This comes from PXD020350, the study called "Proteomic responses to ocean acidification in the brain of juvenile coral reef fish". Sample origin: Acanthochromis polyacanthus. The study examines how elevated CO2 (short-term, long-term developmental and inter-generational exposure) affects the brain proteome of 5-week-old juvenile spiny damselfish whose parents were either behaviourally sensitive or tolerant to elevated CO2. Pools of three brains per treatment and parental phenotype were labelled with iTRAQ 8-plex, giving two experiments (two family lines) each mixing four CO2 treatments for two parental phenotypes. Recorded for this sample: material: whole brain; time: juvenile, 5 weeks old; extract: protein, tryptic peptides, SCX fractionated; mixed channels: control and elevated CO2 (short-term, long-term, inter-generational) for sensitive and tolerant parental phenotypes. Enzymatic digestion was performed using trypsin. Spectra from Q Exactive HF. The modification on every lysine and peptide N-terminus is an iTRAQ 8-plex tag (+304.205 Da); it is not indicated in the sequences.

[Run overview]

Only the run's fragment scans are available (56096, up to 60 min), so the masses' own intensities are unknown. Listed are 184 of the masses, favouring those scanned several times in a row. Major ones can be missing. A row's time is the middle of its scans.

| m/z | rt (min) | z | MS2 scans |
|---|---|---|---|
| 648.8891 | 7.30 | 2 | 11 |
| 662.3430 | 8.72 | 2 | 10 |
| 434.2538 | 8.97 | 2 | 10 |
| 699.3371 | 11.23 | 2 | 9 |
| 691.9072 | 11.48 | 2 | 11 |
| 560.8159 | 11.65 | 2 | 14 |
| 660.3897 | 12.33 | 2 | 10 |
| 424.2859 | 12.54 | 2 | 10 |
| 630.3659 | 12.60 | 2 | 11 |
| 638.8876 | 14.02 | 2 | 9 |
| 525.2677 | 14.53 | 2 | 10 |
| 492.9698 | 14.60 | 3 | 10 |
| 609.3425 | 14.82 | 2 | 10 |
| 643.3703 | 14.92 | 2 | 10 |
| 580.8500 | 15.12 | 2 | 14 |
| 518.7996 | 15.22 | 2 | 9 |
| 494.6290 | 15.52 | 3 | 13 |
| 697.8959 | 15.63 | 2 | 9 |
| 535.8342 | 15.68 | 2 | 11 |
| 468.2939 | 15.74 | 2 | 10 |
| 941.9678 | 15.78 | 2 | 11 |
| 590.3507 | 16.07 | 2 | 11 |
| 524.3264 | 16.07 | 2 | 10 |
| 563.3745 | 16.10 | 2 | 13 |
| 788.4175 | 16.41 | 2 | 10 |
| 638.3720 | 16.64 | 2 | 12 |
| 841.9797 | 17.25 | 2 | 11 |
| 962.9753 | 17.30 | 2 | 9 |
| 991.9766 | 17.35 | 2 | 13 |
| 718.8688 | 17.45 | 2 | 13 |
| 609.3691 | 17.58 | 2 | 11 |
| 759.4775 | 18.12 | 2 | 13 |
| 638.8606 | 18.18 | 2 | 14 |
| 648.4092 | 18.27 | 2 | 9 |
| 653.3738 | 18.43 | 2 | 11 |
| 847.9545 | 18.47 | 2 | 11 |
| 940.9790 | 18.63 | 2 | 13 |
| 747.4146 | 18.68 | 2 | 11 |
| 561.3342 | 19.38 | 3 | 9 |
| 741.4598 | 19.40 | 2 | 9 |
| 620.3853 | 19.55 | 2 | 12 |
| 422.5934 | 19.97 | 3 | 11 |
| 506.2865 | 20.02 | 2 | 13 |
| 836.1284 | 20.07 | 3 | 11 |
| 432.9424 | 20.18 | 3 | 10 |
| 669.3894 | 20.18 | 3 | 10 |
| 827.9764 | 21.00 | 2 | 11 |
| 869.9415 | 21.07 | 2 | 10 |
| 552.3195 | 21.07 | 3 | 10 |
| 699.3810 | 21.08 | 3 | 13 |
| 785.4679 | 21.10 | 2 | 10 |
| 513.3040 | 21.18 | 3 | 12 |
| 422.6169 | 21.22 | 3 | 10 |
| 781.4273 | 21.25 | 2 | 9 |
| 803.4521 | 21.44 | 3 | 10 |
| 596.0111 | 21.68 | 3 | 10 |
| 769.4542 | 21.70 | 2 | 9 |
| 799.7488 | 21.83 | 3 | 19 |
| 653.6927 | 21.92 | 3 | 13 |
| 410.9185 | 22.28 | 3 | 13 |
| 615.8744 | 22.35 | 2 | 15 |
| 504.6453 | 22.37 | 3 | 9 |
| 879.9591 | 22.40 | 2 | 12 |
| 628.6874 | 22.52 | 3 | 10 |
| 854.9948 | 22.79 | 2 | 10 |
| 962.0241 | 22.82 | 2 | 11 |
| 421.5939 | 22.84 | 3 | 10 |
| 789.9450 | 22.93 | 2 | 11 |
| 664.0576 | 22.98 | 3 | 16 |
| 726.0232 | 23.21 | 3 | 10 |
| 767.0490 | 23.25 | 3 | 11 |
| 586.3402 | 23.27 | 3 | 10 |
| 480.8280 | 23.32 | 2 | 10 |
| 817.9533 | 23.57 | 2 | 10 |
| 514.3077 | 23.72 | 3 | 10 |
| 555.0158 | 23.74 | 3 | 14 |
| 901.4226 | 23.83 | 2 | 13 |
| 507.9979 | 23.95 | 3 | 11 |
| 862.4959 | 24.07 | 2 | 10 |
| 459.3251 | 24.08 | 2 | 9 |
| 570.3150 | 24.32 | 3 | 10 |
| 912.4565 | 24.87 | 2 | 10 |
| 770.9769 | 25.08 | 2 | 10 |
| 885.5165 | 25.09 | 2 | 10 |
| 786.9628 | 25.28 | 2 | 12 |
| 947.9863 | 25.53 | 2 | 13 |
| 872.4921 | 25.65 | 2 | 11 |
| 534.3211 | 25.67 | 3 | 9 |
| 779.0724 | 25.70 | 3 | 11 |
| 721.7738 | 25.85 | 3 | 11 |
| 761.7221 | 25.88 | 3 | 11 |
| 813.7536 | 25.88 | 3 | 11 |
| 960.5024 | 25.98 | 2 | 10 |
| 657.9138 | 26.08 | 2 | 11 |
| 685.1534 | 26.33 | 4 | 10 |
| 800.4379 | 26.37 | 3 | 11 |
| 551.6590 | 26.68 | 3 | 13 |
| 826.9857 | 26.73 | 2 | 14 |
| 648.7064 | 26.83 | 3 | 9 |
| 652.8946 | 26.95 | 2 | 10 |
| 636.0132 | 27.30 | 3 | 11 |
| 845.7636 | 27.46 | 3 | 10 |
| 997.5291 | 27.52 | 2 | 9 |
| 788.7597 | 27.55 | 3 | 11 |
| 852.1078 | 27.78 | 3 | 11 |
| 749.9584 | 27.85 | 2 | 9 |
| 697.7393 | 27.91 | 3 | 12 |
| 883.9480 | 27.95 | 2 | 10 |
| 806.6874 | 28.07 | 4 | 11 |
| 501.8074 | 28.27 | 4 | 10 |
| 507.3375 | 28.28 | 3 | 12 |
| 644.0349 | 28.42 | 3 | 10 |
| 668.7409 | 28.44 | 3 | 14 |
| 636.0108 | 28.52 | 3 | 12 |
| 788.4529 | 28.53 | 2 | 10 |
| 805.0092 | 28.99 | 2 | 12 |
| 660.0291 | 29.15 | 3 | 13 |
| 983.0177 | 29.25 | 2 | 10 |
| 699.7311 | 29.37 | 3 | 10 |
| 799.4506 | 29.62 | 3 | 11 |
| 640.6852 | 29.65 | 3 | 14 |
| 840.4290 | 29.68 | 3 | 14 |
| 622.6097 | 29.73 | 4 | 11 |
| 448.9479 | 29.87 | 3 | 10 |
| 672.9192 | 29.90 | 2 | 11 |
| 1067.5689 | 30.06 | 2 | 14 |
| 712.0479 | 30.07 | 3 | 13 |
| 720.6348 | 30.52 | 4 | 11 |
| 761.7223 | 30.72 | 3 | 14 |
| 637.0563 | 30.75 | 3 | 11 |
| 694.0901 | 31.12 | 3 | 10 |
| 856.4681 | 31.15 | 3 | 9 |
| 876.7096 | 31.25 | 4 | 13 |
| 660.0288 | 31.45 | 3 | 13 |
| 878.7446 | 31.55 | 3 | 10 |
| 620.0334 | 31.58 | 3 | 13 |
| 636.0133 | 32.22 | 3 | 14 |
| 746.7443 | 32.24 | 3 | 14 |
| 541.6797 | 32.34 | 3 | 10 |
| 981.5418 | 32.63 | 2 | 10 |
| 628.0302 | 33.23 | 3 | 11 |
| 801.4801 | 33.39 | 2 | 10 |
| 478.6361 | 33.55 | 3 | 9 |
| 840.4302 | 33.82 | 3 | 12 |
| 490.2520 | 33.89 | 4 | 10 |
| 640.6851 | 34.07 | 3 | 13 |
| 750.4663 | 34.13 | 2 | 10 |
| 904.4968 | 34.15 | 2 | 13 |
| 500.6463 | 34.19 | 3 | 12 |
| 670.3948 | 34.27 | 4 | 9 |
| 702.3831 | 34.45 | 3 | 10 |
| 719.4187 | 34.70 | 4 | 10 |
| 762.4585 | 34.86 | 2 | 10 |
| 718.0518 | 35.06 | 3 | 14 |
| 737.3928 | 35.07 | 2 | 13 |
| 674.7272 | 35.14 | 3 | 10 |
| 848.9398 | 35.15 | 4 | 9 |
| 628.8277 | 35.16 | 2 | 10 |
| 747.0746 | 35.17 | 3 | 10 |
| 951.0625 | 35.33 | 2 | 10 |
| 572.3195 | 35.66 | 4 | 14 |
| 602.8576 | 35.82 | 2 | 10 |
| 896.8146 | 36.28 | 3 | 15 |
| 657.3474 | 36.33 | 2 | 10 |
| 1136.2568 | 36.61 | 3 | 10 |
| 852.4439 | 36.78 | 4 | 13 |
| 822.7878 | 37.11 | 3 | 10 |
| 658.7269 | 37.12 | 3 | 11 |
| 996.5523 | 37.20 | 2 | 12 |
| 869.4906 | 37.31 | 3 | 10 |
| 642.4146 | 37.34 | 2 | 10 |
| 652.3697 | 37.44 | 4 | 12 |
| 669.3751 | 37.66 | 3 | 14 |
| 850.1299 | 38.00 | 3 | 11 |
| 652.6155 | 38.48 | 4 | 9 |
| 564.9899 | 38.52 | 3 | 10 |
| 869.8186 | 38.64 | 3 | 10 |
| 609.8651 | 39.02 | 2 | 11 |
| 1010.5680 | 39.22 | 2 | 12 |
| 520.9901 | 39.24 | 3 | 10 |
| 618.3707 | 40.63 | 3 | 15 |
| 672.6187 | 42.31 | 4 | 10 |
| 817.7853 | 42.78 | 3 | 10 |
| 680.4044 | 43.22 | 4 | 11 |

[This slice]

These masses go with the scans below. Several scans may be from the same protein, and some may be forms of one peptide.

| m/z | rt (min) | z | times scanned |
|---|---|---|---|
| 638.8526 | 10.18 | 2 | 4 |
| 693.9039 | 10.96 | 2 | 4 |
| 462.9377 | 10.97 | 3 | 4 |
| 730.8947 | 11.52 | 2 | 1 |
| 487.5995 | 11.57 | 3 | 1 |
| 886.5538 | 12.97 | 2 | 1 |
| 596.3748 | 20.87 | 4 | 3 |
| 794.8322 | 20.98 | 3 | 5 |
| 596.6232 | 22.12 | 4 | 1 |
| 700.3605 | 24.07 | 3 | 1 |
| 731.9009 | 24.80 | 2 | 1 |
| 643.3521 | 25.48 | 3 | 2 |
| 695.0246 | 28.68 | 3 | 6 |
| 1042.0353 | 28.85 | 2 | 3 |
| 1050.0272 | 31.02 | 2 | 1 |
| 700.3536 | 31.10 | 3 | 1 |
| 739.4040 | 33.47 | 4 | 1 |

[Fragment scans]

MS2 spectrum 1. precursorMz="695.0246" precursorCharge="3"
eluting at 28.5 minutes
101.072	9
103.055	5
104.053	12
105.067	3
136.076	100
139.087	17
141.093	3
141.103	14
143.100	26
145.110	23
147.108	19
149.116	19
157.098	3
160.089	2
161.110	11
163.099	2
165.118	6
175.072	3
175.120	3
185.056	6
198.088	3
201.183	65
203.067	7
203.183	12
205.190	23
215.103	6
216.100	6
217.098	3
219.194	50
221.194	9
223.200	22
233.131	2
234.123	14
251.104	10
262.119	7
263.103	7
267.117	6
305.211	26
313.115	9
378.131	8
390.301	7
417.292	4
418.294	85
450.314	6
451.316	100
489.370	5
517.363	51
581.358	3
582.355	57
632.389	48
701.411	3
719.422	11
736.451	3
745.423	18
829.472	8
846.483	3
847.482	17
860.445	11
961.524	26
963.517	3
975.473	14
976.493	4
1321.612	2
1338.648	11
Best hit: LVDSQNFDDYMK
Assignment confidence: firm, 99%
Source protein: Cellular retinoic acid-binding protein 1 (A0A3Q1FVP0)
Peak labels: 101.072 (Q immonium) | 104.053 (M immonium) | 136.076 (Y immonium) | 175.072 (int(DS-CO)) | 185.056 (int(DS-H2O)) | 203.067 (int(DS)) | 215.103 (int(VD)) | 234.123 (int(NF-CO)) | 262.119 (int(NF)) | 263.103 (int(FD)) | 305.211 (whole tag) | 378.131 (int(FDD)) | 390.301 (a(1)) | 418.294 (b(1)) | 451.316 (y(1)) | 489.370 (a(2)) | 517.363 (b(2)) | 582.355 (y(2)) | 632.389 (b(3)) | 701.411 (b(4)-H2O) | 719.422 (b(4)) | 745.423 (y(3)) | 829.472 (b(5)-H2O) | 847.482 (b(5)) | 860.445 (y(4)) | 961.524 (b(6)) | 975.473 (y(5)) | 1321.612 (b(9)-NH3) | 1338.648 (b(9))

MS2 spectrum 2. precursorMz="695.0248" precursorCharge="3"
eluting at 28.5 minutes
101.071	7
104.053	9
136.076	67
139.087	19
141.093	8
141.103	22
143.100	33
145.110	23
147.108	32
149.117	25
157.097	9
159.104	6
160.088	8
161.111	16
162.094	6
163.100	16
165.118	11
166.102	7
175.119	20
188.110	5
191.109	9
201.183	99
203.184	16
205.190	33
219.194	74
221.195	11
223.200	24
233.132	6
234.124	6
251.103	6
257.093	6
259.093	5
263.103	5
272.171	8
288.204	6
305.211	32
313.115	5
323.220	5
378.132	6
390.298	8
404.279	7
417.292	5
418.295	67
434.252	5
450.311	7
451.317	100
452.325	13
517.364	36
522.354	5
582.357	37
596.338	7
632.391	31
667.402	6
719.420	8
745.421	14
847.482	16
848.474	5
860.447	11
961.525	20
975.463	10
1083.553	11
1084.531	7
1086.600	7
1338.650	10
Same precursor as scan 1 and at about the same time. Recurring here: scan 1's b(4), b(5), b(6), b(9), y(1), y(2), y(3) and y(4).
Best hit: LVDSQNFDDYMK
Assignment confidence: firm, 99%
Source protein: Cellular retinoic acid-binding protein 1 (A0A3Q1FVP0)
Peak labels: 101.071 (Q immonium) | 104.053 (M immonium) | 136.076 (Y immonium) | 305.211 (whole tag) | 378.132 (int(FDD)) | 390.298 (a(1)) | 418.295 (b(1)) | 451.317 (y(1)) | 517.364 (b(2)) | 582.357 (y(2)) | 632.391 (b(3)) | 719.420 (b(4)) | 745.421 (y(3)) | 847.482 (b(5)) | 860.447 (y(4)) | 961.525 (b(6)) | 1338.650 (b(9))

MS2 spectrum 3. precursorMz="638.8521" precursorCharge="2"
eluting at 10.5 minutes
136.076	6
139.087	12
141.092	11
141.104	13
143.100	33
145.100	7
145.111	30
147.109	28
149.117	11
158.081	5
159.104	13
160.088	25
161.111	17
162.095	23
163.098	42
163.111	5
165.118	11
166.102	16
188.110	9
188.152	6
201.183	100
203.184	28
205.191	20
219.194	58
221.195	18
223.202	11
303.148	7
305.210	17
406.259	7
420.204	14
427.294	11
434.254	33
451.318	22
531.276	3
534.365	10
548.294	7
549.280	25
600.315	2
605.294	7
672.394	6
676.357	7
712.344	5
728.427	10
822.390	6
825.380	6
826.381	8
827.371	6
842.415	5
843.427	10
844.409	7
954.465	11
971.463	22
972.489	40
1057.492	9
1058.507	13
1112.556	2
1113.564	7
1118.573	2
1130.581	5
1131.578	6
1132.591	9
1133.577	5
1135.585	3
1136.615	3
Best hit: no confident match

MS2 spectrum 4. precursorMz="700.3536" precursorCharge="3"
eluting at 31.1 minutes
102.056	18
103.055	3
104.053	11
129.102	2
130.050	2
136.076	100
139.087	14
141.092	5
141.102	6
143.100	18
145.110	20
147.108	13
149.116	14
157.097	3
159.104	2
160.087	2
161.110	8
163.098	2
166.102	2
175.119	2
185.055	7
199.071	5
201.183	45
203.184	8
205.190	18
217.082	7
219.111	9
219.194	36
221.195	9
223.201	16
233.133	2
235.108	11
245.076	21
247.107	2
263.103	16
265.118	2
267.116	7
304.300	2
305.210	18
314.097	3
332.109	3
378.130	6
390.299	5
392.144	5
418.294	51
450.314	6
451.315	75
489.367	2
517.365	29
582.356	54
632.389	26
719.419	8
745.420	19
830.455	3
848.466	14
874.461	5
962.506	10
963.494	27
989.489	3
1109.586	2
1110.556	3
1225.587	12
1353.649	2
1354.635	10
Best hit: LVDSENFDEYMK with an M+1 precursor
Assignment confidence: good, 90%
Source protein: Cellular retinoic acid-binding protein 1 (A0A3Q1GP87)
Peak labels: 102.056 (E immonium) | 104.053 (M immonium) | 136.076 (Y immonium) | 199.071 (int(SE-H2O)) | 217.082 (int(SE)) | 235.108 (int(FD-CO)) | 245.076 (int(DE)) | 263.103 (int(FD)) | 305.210 (whole tag) | 314.097 (int(DSE-H2O)) | 332.109 (int(DSE)) | 390.299 (a(1)) | 392.144 (int(FDE)) | 418.294 (b(1)) | 451.315 (y(1)) | 489.367 (a(2)) | 517.365 (b(2)) | 582.356 (y(2)) | 632.389 (b(3)) | 719.419 (b(4)) | 745.420 (y(3)) | 830.455 (b(5)-H2O) | 848.466 (b(5)) | 874.461 (y(4)) | 962.506 (b(6)) | 989.489 (y(5)) | 1109.586 (b(7)) | 1353.649 (b(9))

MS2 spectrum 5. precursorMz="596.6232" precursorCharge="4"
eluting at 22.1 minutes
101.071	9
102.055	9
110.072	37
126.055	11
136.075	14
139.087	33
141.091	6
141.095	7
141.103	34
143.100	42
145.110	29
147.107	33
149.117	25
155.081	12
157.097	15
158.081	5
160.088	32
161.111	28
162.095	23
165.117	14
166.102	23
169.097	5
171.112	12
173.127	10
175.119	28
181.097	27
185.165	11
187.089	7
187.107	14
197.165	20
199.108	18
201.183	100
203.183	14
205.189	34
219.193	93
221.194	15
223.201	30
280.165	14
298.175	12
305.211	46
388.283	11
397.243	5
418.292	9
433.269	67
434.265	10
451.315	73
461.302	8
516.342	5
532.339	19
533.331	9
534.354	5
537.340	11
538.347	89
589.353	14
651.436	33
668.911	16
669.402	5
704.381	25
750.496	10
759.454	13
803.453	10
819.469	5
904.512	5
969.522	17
Best hit: QVGN(deam)VTKPTVVISK
Assignment confidence: firm, 99%
Source protein: Cellular retinoic acid-binding protein 1 (A0A3Q1FVP0)
Peak labels: 101.071 (Q immonium) | 280.165 (int(PTV-H2O)) | 298.175 (int(PTV)) | 305.211 (whole tag) | 397.243 (int(PTVV)) | 433.269 (b(1)) | 451.315 (y(1)) | 532.339 (b(2)) | 538.347 (y(2)) | 589.353 (b(3)) | 651.436 (y(3)) | 668.911 (b(7)^2) | 704.381 (b(4)) | 750.496 (y(4)) | 759.454 (b(9)-NH3^2) | 803.453 (b(5)) | 904.512 (b(6))

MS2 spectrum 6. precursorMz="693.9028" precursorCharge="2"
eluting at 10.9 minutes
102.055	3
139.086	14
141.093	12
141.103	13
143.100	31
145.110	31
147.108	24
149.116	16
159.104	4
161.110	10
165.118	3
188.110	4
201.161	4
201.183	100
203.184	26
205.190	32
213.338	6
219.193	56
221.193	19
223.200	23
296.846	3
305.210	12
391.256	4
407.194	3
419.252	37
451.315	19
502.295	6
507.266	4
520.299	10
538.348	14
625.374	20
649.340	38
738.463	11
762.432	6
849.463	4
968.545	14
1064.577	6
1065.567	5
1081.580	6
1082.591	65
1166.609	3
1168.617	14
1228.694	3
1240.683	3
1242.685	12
Best hit: NTEISSK
Assignment confidence: firm, 99%
Source protein: Cellular retinoic acid-binding protein 1 (A0A3Q1FVP0)
Peak labels: 102.055 (E immonium) | 305.210 (whole tag) | 391.256 (a(1)) | 419.252 (b(1)) | 451.315 (y(1)) | 502.295 (b(2)-H2O) | 520.299 (b(2)) | 538.348 (y(2)) | 625.374 (y(3)) | 649.340 (b(3)) | 738.463 (y(4)) | 762.432 (b(4)) | 849.463 (b(5)) | 968.545 (y(6))

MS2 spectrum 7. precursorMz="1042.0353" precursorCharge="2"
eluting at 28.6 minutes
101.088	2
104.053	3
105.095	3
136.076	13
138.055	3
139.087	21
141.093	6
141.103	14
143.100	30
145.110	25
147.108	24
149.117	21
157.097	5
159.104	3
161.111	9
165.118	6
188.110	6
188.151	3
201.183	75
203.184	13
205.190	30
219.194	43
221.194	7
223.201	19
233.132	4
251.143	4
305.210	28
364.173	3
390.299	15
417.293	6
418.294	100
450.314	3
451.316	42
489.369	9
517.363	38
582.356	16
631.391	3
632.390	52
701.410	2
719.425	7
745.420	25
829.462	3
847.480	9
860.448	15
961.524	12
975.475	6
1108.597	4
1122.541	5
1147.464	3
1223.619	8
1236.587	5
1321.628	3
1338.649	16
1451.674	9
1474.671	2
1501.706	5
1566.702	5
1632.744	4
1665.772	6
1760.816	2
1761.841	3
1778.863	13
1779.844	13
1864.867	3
The same neutral mass as scan 2, in a different charge state and at about the same time. The peaks in common include that scan's b(4), b(5), b(6), b(9), y(1), y(2), y(3) and y(4).
Best hit: LVDSQNFDDYMK
Assignment confidence: firm, 99%
Source protein: Cellular retinoic acid-binding protein 1 (A0A3Q1FVP0)
Peak labels: 104.053 (M immonium) | 136.076 (Y immonium) | 305.210 (whole tag) | 390.299 (a(1)) | 418.294 (b(1)) | 451.316 (y(1)) | 489.369 (a(2)) | 517.363 (b(2)) | 582.356 (y(2)) | 632.390 (b(3)) | 701.410 (b(4)-H2O) | 719.425 (b(4)) | 745.420 (y(3)) | 829.462 (b(5)-H2O) | 847.480 (b(5)) | 860.448 (y(4)) | 961.524 (b(6)) | 975.475 (y(5)) | 1108.597 (b(7)) | 1122.541 (y(6)) | 1223.619 (b(8)) | 1236.587 (y(7)) | 1321.628 (b(9)-NH3) | 1338.649 (b(9)) | 1451.674 (y(9)) | 1501.706 (b(10)) | 1566.702 (y(10)) | 1632.744 (b(11)) | 1665.772 (y(11))

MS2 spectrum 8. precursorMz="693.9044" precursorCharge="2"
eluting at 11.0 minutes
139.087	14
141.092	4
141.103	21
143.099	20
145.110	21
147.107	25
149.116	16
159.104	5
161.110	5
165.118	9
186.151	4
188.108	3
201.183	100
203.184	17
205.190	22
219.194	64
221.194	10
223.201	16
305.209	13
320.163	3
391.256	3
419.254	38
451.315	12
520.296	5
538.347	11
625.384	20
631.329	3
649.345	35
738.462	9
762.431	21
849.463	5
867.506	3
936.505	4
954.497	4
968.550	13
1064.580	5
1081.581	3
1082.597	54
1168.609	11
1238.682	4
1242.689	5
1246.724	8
The same precursor as scan 6 and at about the same time. The peaks in common include scan 6's b(3), b(4), b(5), y(1), y(2), y(3), y(4) and y(6).
Best hit: NTEISSK
Assignment confidence: firm, 99%
Source protein: Cellular retinoic acid-binding protein 1 (A0A3Q1FVP0)
Peak labels: 305.209 (whole tag) | 391.256 (a(1)) | 419.254 (b(1)) | 451.315 (y(1)) | 520.296 (b(2)) | 538.347 (y(2)) | 625.384 (y(3)) | 631.329 (b(3)-H2O) | 649.345 (b(3)) | 738.462 (y(4)) | 762.431 (b(4)) | 849.463 (b(5)) | 867.506 (y(5)) | 936.505 (b(6)) | 968.550 (y(6))

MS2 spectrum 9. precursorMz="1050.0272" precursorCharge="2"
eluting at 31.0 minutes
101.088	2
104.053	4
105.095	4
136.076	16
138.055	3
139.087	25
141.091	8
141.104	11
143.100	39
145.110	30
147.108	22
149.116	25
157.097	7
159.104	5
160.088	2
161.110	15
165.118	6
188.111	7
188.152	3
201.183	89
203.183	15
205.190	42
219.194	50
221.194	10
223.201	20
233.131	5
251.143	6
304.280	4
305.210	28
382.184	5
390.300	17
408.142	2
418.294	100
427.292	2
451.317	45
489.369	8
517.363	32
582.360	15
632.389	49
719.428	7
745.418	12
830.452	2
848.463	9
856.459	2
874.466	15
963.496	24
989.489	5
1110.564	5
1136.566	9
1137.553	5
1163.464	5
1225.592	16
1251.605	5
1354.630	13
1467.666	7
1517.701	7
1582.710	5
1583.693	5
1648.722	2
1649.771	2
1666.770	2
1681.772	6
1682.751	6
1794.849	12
Best hit: LVDSENFDEYMK with an M+1 precursor
Assignment confidence: good, 90%
Source protein: Cellular retinoic acid-binding protein 1 (A0A3Q1GP87)
Peak labels: 104.053 (M immonium) | 136.076 (Y immonium) | 305.210 (whole tag) | 390.300 (a(1)) | 408.142 (int(DEY)) | 418.294 (b(1)) | 451.317 (y(1)) | 489.369 (a(2)) | 517.363 (b(2)) | 582.360 (y(2)) | 632.389 (b(3)) | 719.428 (b(4)) | 745.418 (y(3)) | 830.452 (b(5)-H2O) | 848.463 (b(5)) | 856.459 (y(4)-H2O) | 874.466 (y(4)) | 989.489 (y(5)) | 1136.566 (y(6))

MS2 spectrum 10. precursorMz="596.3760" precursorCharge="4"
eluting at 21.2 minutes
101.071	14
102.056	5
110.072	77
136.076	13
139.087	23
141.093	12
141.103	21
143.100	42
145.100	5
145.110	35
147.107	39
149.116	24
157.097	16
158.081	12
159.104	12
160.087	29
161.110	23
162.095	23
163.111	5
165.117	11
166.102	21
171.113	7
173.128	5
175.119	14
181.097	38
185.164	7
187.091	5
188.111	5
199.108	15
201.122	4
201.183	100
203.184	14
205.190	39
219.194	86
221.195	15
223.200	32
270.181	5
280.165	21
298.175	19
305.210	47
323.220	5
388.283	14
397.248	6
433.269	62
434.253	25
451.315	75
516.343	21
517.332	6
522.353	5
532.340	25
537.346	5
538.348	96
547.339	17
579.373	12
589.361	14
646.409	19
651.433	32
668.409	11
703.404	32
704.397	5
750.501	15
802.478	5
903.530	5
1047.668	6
Against scan 5, this peptide measures about 0.99 Da lighter. Recurring here: scan 5's b(1), b(2), b(3), y(1), y(2), y(3) and y(4). Shifted by that mass, divided by the ion's charge: that scan's b(4) to 703.404, b(5) to 802.478, b(6) to 903.530, b(7)^2 to 668.409.
Best hit: QVGNVTKPTVVISK
Assignment confidence: firm, 99%
Source protein: Cellular retinoic acid-binding protein 1 (A0A3Q1FVP0)
Peak labels: 101.071 (Q immonium) | 280.165 (int(PTV-H2O)) | 298.175 (int(PTV)) | 305.210 (whole tag) | 433.269 (b(1)) | 451.315 (y(1)) | 532.340 (b(2)) | 538.348 (y(2)) | 589.361 (b(3)) | 651.433 (y(3)) | 668.409 (b(7)^2) | 703.404 (b(4)) | 750.501 (y(4)) | 802.478 (b(5)) | 903.530 (b(6)) | 1047.668 (y(7))

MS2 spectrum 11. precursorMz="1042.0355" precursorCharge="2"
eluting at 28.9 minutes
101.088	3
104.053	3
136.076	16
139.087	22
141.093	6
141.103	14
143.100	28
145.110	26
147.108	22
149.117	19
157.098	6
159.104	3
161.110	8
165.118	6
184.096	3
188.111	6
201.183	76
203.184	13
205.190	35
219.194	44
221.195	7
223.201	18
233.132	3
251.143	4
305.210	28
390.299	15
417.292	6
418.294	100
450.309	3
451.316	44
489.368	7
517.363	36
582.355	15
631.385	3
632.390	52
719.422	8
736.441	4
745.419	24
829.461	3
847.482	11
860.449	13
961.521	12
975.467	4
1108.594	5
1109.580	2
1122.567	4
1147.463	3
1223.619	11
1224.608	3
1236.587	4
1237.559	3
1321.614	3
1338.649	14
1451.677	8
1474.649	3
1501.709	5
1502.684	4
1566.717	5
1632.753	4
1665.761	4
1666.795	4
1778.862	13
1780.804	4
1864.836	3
Same precursor as scan 7 and at about the same time. The peaks in common include that scan's y(2), y(3), y(4), y(5), y(7), y(9), y(10) and y(11).
Best hit: LVDSQNFDDYMK
Assignment confidence: firm, 99%
Source protein: Cellular retinoic acid-binding protein 1 (A0A3Q1FVP0)
Peak labels: 104.053 (M immonium) | 136.076 (Y immonium) | 305.210 (whole tag) | 390.299 (a(1)) | 418.294 (b(1)) | 451.316 (y(1)) | 489.368 (a(2)) | 517.363 (b(2)) | 582.355 (y(2)) | 632.390 (b(3)) | 719.422 (b(4)) | 745.419 (y(3)) | 829.461 (b(5)-H2O) | 847.482 (b(5)) | 860.449 (y(4)) | 961.521 (b(6)) | 975.467 (y(5)) | 1108.594 (b(7)) | 1223.619 (b(8)) | 1236.587 (y(7)) | 1321.614 (b(9)-NH3) | 1338.649 (b(9)) | 1451.677 (y(9)) | 1501.709 (b(10)) | 1566.717 (y(10)) | 1632.753 (b(11)) | 1665.761 (y(11))

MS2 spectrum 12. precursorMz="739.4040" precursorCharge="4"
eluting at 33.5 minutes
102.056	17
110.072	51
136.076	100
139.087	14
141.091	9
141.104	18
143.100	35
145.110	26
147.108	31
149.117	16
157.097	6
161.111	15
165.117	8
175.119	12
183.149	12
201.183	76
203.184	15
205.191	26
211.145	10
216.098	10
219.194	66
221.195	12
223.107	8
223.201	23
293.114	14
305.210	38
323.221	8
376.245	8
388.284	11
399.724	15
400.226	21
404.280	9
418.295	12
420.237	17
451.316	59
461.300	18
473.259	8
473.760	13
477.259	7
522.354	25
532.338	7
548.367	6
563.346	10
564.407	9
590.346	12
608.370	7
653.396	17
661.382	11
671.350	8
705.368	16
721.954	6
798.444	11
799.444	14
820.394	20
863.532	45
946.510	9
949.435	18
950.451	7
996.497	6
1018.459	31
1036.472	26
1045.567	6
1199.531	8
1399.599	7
Best hit: DGIDDESYEAIFKPIMAK
Assignment confidence: firm, 99%
Source protein: Histone deacetylase 1 (A0A3Q1EA45)
Peak labels: 102.056 (E immonium) | 136.076 (Y immonium) | 305.210 (whole tag) | 420.237 (b(1)) | 451.316 (y(1)) | 477.259 (b(2)) | 522.354 (y(2)) | 590.346 (b(3)) | 653.396 (y(3)) | 705.368 (b(4)) | 721.954 (y(7)^2) | 820.394 (b(5)) | 863.532 (y(5)) | 949.435 (b(6)) | 1018.459 (b(7)-H2O) | 1036.472 (b(7)) | 1199.531 (b(8)) | 1399.599 (b(10))

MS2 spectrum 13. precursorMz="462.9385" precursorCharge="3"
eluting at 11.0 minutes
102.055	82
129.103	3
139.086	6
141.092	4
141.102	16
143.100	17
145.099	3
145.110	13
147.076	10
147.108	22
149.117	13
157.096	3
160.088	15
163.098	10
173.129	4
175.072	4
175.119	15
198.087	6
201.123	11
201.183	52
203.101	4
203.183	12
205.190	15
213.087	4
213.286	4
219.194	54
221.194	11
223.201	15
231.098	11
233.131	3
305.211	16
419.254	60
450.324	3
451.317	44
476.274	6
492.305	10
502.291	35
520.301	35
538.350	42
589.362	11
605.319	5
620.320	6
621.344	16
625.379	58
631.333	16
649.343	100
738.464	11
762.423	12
The same neutral mass as scan 8, in a different charge state and at about the same time. Recurring here: that scan's b(1), b(2), b(3), b(4), y(1), y(2), y(3) and y(4).
Best hit: NTEISSK
Assignment confidence: firm, 99%
Source protein: Cellular retinoic acid-binding protein 1 (A0A3Q1FVP0)
Peak labels: 102.055 (E immonium) | 147.076 (int(SS-CO)) | 173.129 (int(IS-CO)) | 175.072 (int(SS)) | 201.123 (int(IS)) | 203.101 (int(TE-CO)) | 213.087 (int(TE-H2O)) | 231.098 (int(TE)) | 305.211 (whole tag) | 419.254 (b(1)) | 451.317 (y(1)) | 492.305 (a(2)) | 502.291 (b(2)-H2O) | 520.301 (b(2)) | 538.350 (y(2)) | 621.344 (a(3)) | 625.379 (y(3)) | 631.333 (b(3)-H2O) | 649.343 (b(3)) | 738.464 (y(4)) | 762.423 (b(4))

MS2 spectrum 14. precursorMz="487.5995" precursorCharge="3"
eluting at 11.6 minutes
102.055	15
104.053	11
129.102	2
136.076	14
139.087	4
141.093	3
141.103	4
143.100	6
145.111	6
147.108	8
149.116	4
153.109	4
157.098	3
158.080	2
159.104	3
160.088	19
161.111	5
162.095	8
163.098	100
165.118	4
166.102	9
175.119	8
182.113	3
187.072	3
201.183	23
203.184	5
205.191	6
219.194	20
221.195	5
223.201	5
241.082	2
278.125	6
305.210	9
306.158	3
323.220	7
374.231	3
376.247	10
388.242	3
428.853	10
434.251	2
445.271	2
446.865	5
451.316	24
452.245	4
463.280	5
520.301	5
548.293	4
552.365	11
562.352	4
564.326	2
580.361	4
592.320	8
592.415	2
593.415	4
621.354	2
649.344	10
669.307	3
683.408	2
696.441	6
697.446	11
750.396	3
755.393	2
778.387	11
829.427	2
Best hit: ASGEEMTK
Assignment confidence: firm, 99%
Source protein: Histone deacetylase 1 (A0A3Q1EA45)
Peak labels: 102.055 (E immonium) | 104.053 (M immonium) | 305.210 (whole tag) | 376.247 (b(1)) | 445.271 (b(2)-H2O) | 451.316 (y(1)) | 463.280 (b(2)) | 520.301 (b(3)) | 552.365 (y(2)) | 649.344 (b(4)) | 683.408 (y(3)) | 750.396 (a(5)) | 778.387 (b(5))

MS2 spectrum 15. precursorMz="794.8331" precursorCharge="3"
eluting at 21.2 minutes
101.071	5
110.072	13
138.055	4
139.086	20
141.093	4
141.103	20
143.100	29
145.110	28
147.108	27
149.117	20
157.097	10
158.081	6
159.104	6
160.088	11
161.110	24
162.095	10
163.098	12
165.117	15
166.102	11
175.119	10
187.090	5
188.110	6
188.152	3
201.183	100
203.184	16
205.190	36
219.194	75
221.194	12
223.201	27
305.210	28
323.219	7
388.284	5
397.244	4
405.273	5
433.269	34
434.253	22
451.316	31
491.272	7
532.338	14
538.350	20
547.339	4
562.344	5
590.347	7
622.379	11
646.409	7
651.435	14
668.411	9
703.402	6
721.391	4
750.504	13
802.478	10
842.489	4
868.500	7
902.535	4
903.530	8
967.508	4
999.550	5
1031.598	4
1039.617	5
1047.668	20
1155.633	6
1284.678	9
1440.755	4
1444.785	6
The same neutral mass as scan 10, in a different charge state and at about the same time. Shared peaks include that scan's b(5), b(6), b(7)^2, y(1), y(2), y(3), y(4) and y(7).
Best hit: QVGNVTKPTVVISK
Assignment confidence: firm, 99%
Source protein: Cellular retinoic acid-binding protein 1 (A0A3Q1FVP0)
Peak labels: 101.071 (Q immonium) | 305.210 (whole tag) | 397.244 (int(PTVV)) | 405.273 (a(1)) | 433.269 (b(1)) | 451.316 (y(1)) | 532.338 (b(2)) | 538.350 (y(2)) | 651.435 (y(3)) | 668.411 (b(7)^2) | 703.402 (b(4)) | 750.504 (y(4)) | 802.478 (b(5)) | 903.530 (b(6)) | 1047.668 (y(7))

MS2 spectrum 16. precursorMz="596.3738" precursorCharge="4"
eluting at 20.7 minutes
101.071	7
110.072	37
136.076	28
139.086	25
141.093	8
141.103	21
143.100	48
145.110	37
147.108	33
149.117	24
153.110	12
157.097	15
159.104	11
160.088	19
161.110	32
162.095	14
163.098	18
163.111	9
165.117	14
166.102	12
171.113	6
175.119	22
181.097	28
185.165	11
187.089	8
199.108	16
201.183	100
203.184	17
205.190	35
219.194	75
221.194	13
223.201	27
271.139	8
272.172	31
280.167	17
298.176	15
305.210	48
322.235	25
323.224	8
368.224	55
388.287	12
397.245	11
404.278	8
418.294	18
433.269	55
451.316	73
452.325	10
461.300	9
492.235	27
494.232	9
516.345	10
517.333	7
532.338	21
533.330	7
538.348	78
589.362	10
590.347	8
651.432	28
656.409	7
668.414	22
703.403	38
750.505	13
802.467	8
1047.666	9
Same precursor as scan 10 and at about the same time. Shared peaks include scan 10's b(4), b(5), b(7)^2, y(1), y(2), y(3), y(4) and y(7).
Best hit: QVGNVTKPTVVISK
Assignment confidence: firm, 99%
Source protein: Cellular retinoic acid-binding protein 1 (A0A3Q1FVP0)
Peak labels: 101.071 (Q immonium) | 271.139 (int(VGN)) | 280.167 (int(PTV-H2O)) | 298.176 (int(PTV)) | 305.210 (whole tag) | 397.245 (int(PTVV)) | 433.269 (b(1)) | 451.316 (y(1)) | 532.338 (b(2)) | 538.348 (y(2)) | 589.362 (b(3)) | 651.432 (y(3)) | 668.414 (b(7)^2) | 703.403 (b(4)) | 750.505 (y(4)) | 802.467 (b(5)) | 1047.666 (y(7))

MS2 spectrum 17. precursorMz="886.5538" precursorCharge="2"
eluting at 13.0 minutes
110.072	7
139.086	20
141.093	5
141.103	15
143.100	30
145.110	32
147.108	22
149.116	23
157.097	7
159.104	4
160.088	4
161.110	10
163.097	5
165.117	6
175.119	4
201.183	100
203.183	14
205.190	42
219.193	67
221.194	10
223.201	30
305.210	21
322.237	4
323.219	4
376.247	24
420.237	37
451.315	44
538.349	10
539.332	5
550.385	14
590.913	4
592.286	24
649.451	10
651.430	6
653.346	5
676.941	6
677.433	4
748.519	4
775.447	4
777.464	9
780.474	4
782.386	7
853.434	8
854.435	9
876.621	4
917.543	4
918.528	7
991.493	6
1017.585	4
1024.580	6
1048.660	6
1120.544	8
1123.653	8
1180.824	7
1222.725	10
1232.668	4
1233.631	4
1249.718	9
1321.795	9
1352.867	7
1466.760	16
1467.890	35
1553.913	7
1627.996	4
Best hit: DGDKVVVK
Assignment confidence: firm, 99%
Source protein: Cellular retinoic acid-binding protein 1 (A0A3Q1FVP0)
Peak labels: 305.210 (whole tag) | 420.237 (b(1)) | 451.315 (y(1)) | 550.385 (y(2)) | 590.913 (y(5)^2) | 592.286 (b(3)) | 649.451 (y(3)) | 676.941 (y(7)^2) | 748.519 (y(4)) | 1024.580 (b(4)) | 1123.653 (b(5)) | 1180.824 (y(5)) | 1222.725 (b(6)) | 1321.795 (b(7)) | 1352.867 (y(7))

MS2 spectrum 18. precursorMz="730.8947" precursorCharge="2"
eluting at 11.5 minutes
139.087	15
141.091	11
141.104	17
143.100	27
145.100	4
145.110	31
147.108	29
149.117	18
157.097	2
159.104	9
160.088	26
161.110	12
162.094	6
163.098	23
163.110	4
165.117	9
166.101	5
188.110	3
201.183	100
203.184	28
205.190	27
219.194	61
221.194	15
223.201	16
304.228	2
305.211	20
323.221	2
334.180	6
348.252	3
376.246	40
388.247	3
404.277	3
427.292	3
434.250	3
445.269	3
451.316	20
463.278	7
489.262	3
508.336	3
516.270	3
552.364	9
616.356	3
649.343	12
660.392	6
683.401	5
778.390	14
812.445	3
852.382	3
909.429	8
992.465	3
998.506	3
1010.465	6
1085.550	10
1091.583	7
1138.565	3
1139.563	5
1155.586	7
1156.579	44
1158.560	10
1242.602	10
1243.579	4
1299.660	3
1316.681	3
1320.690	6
The same neutral mass as scan 14, at another charge and at about the same time. The peaks in common include scan 14's b(1), b(2), b(4), b(5), y(1), y(2) and y(3).
Best hit: ASGEEMTK
Assignment confidence: firm, 99%
Source protein: Histone deacetylase 1 (A0A3Q1EA45)
Peak labels: 305.211 (whole tag) | 348.252 (a(1)) | 376.246 (b(1)) | 445.269 (b(2)-H2O) | 451.316 (y(1)) | 463.278 (b(2)) | 552.364 (y(2)) | 649.343 (b(4)) | 683.401 (y(3)) | 778.390 (b(5)) | 812.445 (y(4)) | 909.429 (b(6)) | 992.465 (b(7)-H2O) | 998.506 (y(6)) | 1010.465 (b(7)) | 1085.550 (y(7))

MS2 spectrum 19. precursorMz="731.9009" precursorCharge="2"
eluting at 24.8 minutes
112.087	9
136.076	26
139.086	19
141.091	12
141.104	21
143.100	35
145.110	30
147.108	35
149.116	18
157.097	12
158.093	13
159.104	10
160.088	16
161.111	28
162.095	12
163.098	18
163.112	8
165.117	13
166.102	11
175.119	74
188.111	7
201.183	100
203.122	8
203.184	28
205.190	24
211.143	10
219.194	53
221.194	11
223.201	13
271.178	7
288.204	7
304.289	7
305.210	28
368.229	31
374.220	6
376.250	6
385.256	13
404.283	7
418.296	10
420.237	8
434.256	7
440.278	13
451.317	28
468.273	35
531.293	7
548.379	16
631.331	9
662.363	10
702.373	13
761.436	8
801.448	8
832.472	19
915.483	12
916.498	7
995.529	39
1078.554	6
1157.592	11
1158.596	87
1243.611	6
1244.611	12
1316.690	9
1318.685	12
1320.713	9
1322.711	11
Best hit: YYAVNYPLR
Assignment confidence: firm, 99%
Source protein: Histone deacetylase 1 (A0A3Q1EA45)
Peak labels: 112.087 (R-NH3 immonium) | 136.076 (Y immonium) | 158.093 (y(1)-NH3) | 175.119 (y(1)) | 271.178 (y(2)-NH3) | 288.204 (y(2)) | 305.210 (whole tag) | 368.229 (y(3)-NH3) | 385.256 (y(3)) | 440.278 (a(1)) | 468.273 (b(1)) | 531.293 (y(4)-NH3) | 631.331 (b(2)) | 662.363 (y(5)) | 702.373 (b(3)) | 761.436 (y(6)) | 801.448 (b(4)) | 832.472 (y(7)) | 915.483 (b(5)) | 995.529 (y(8)) | 1078.554 (b(6)) | 1157.592 (b(7)-H2O) | 1158.596 (b(7)-NH3)

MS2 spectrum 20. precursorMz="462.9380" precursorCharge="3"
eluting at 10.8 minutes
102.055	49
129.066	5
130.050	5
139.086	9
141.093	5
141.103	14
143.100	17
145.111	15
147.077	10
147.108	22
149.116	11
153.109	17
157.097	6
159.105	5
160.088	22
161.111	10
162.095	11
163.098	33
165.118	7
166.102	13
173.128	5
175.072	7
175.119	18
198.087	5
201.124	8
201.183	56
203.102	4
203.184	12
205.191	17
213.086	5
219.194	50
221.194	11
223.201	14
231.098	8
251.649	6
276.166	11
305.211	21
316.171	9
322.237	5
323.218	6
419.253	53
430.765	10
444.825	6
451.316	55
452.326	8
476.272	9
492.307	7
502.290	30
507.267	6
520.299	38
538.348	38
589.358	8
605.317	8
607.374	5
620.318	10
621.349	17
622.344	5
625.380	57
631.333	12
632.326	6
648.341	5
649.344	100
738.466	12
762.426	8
Same neutral mass as scan 6, at another charge and at about the same time. The peaks in common include that scan's b(1), b(2), b(3), b(4), y(1), y(2), y(3) and y(4).
Best hit: NTEISSK
Assignment confidence: firm, 99%
Source protein: Cellular retinoic acid-binding protein 1 (A0A3Q1FVP0)
Peak labels: 102.055 (E immonium) | 147.077 (int(SS-CO)) | 173.128 (int(IS-CO)) | 175.072 (int(SS)) | 201.124 (int(IS)) | 203.102 (int(TE-CO)) | 213.086 (int(TE-H2O)) | 231.098 (int(TE)) | 305.211 (whole tag) | 419.253 (b(1)) | 451.316 (y(1)) | 476.272 (y(6)-NH3^2) | 492.307 (a(2)) | 502.290 (b(2)-H2O) | 520.299 (b(2)) | 538.348 (y(2)) | 607.374 (y(3)-H2O) | 621.349 (a(3)) | 625.380 (y(3)) | 631.333 (b(3)-H2O) | 649.344 (b(3)) | 738.466 (y(4)) | 762.426 (b(4))

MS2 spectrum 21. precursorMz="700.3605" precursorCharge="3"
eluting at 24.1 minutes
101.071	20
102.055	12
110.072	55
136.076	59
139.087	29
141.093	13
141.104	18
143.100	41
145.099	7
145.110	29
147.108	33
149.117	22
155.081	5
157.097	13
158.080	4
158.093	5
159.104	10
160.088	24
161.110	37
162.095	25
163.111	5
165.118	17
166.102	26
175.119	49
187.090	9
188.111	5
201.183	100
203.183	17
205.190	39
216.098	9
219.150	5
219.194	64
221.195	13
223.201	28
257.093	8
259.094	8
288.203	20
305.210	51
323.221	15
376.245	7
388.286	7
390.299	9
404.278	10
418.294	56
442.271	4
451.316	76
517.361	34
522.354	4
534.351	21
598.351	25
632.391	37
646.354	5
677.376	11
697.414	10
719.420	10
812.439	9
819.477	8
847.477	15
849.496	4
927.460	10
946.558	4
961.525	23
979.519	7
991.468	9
Compared with scan 11, the neutral mass is about 16.00 Da heavier. Recurring here: scan 11's b(1), b(2), b(3), b(4), b(5), b(6) and y(1). Moved by the same mass: scan 11's y(2) to 598.351, y(5) to 991.468.
Best hit: LVDSQNFDDYM(ox)K
Assignment confidence: good, 90%
Source protein: Cellular retinoic acid-binding protein 1 (A0A3Q1FVP0)
Peak labels: 101.071 (Q immonium) | 136.076 (Y immonium) | 305.210 (whole tag) | 390.299 (a(1)) | 418.294 (b(1)) | 451.316 (y(1)) | 517.361 (b(2)) | 534.351 (y(2)-CH4SO) | 598.351 (y(2)) | 632.391 (b(3)) | 697.414 (y(3)-CH4SO) | 719.420 (b(4)) | 812.439 (y(4)-CH4SO) | 847.477 (b(5)) | 961.525 (b(6)) | 991.468 (y(5))

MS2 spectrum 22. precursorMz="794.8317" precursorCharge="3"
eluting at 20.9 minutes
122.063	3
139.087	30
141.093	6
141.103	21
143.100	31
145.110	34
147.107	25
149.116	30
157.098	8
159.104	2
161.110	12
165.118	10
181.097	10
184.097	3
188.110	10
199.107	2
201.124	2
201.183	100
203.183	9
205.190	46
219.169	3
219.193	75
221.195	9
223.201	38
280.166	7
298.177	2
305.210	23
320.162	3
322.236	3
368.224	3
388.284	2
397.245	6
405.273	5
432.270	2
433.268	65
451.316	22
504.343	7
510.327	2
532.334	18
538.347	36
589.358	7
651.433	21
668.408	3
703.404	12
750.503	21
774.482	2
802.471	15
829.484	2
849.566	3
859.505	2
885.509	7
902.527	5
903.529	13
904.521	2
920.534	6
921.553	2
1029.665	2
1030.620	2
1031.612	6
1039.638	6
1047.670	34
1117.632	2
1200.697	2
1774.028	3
The same neutral mass as scan 10, in a different charge state and at about the same time. Shared peaks include scan 10's b(5), b(6), b(7)^2, y(1), y(2), y(3), y(4) and y(7).
Best hit: QVGNVTKPTVVISK
Assignment confidence: firm, 99%
Source protein: Cellular retinoic acid-binding protein 1 (A0A3Q1FVP0)
Peak labels: 280.166 (int(PTV-H2O)) | 298.177 (int(PTV)) | 305.210 (whole tag) | 397.245 (int(PTVV)) | 405.273 (a(1)) | 433.268 (b(1)) | 451.316 (y(1)) | 504.343 (a(2)) | 510.327 (int(PTVVI)) | 532.334 (b(2)) | 538.347 (y(2)) | 589.358 (b(3)) | 651.433 (y(3)) | 668.408 (b(7)^2) | 703.404 (b(4)) | 750.503 (y(4)) | 802.471 (b(5)) | 849.566 (y(5)) | 885.509 (b(6)-H2O) | 903.529 (b(6)) | 1029.665 (y(7)-H2O) | 1030.620 (y(7)-NH3) | 1047.670 (y(7))

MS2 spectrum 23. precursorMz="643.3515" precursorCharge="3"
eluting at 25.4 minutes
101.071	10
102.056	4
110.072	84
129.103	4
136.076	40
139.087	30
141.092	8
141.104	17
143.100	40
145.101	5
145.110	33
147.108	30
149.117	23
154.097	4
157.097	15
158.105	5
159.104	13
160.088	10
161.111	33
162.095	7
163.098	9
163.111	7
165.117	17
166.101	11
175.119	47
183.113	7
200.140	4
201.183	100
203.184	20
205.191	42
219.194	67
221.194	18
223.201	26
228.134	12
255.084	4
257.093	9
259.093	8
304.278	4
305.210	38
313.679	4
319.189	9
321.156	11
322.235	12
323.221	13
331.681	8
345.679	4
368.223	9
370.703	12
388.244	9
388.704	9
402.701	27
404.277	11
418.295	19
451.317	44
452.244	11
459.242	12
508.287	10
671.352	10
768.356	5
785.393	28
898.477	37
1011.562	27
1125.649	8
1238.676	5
Best hit: M(ox)THNLLLNYGLYR
Assignment confidence: firm, 99%
Source protein: Histone deacetylase 1 (A0A3Q1EA45)
Peak labels: 110.072 (H immonium) | 136.076 (Y immonium) | 175.119 (y(1)) | 305.210 (whole tag) | 321.156 (y(2)-NH3) | 345.679 (b(3)^2) | 402.701 (b(4)^2) | 452.244 (b(1)) | 459.242 (b(5)^2) | 508.287 (y(4)) | 671.352 (y(5)) | 785.393 (y(6)) | 898.477 (y(7)) | 1011.562 (y(8)) | 1125.649 (b(7)-H2O) | 1238.676 (y(10))

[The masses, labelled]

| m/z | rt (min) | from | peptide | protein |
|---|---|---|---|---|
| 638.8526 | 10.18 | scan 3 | not assigned | - |
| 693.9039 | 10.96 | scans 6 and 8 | NTEISSK | Cellular retinoic acid-binding protein 1 (A0A3Q1FVP0) |
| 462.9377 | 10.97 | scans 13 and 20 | NTEISSK | Cellular retinoic acid-binding protein 1 (A0A3Q1FVP0) |
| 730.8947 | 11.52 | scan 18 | ASGEEMTK | Histone deacetylase 1 (A0A3Q1EA45) |
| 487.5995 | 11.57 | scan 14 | ASGEEMTK | Histone deacetylase 1 (A0A3Q1EA45) |
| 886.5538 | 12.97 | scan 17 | DGDKVVVK | Cellular retinoic acid-binding protein 1 (A0A3Q1FVP0) |
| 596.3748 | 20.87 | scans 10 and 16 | QVGNVTKPTVVISK | Cellular retinoic acid-binding protein 1 (A0A3Q1FVP0) |
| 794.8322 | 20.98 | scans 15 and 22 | QVGNVTKPTVVISK | Cellular retinoic acid-binding protein 1 (A0A3Q1FVP0) |
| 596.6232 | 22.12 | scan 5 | QVGN(deam)VTKPTVVISK | Cellular retinoic acid-binding protein 1 (A0A3Q1FVP0) |
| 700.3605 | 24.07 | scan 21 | LVDSQNFDDYM(ox)K | Cellular retinoic acid-binding protein 1 (A0A3Q1FVP0) |
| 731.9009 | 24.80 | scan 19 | YYAVNYPLR | Histone deacetylase 1 (A0A3Q1EA45) |
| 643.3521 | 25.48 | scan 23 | M(ox)THNLLLNYGLYR | Histone deacetylase 1 (A0A3Q1EA45) |
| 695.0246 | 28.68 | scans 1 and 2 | LVDSQNFDDYMK | Cellular retinoic acid-binding protein 1 (A0A3Q1FVP0) |
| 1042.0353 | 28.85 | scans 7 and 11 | LVDSQNFDDYMK | Cellular retinoic acid-binding protein 1 (A0A3Q1FVP0) |
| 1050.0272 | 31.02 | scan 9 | LVDSENFDEYMK with an M+1 precursor | Cellular retinoic acid-binding protein 1 (A0A3Q1GP87) |
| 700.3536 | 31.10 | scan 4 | LVDSENFDEYMK with an M+1 precursor | Cellular retinoic acid-binding protein 1 (A0A3Q1GP87) |
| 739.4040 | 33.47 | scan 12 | DGIDDESYEAIFKPIMAK | Histone deacetylase 1 (A0A3Q1EA45) |

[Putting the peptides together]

- Scans 1, 2, 5, 6, 7, 8, 10, 11, 13, 15, 16, 17, 20, 21 and 22: 4 peptides of Cellular retinoic acid-binding protein 1 (A0A3Q1FVP0). These scans cover residues 11-22, 32-53 and 60-66 of its 132 residues.
- Scans 12, 14, 18, 19 and 23: 4 peptides of Histone deacetylase 1 (A0A3Q1EA45). These scans cover residues 38-50, 60-67 and 222-248 of its 490 residues.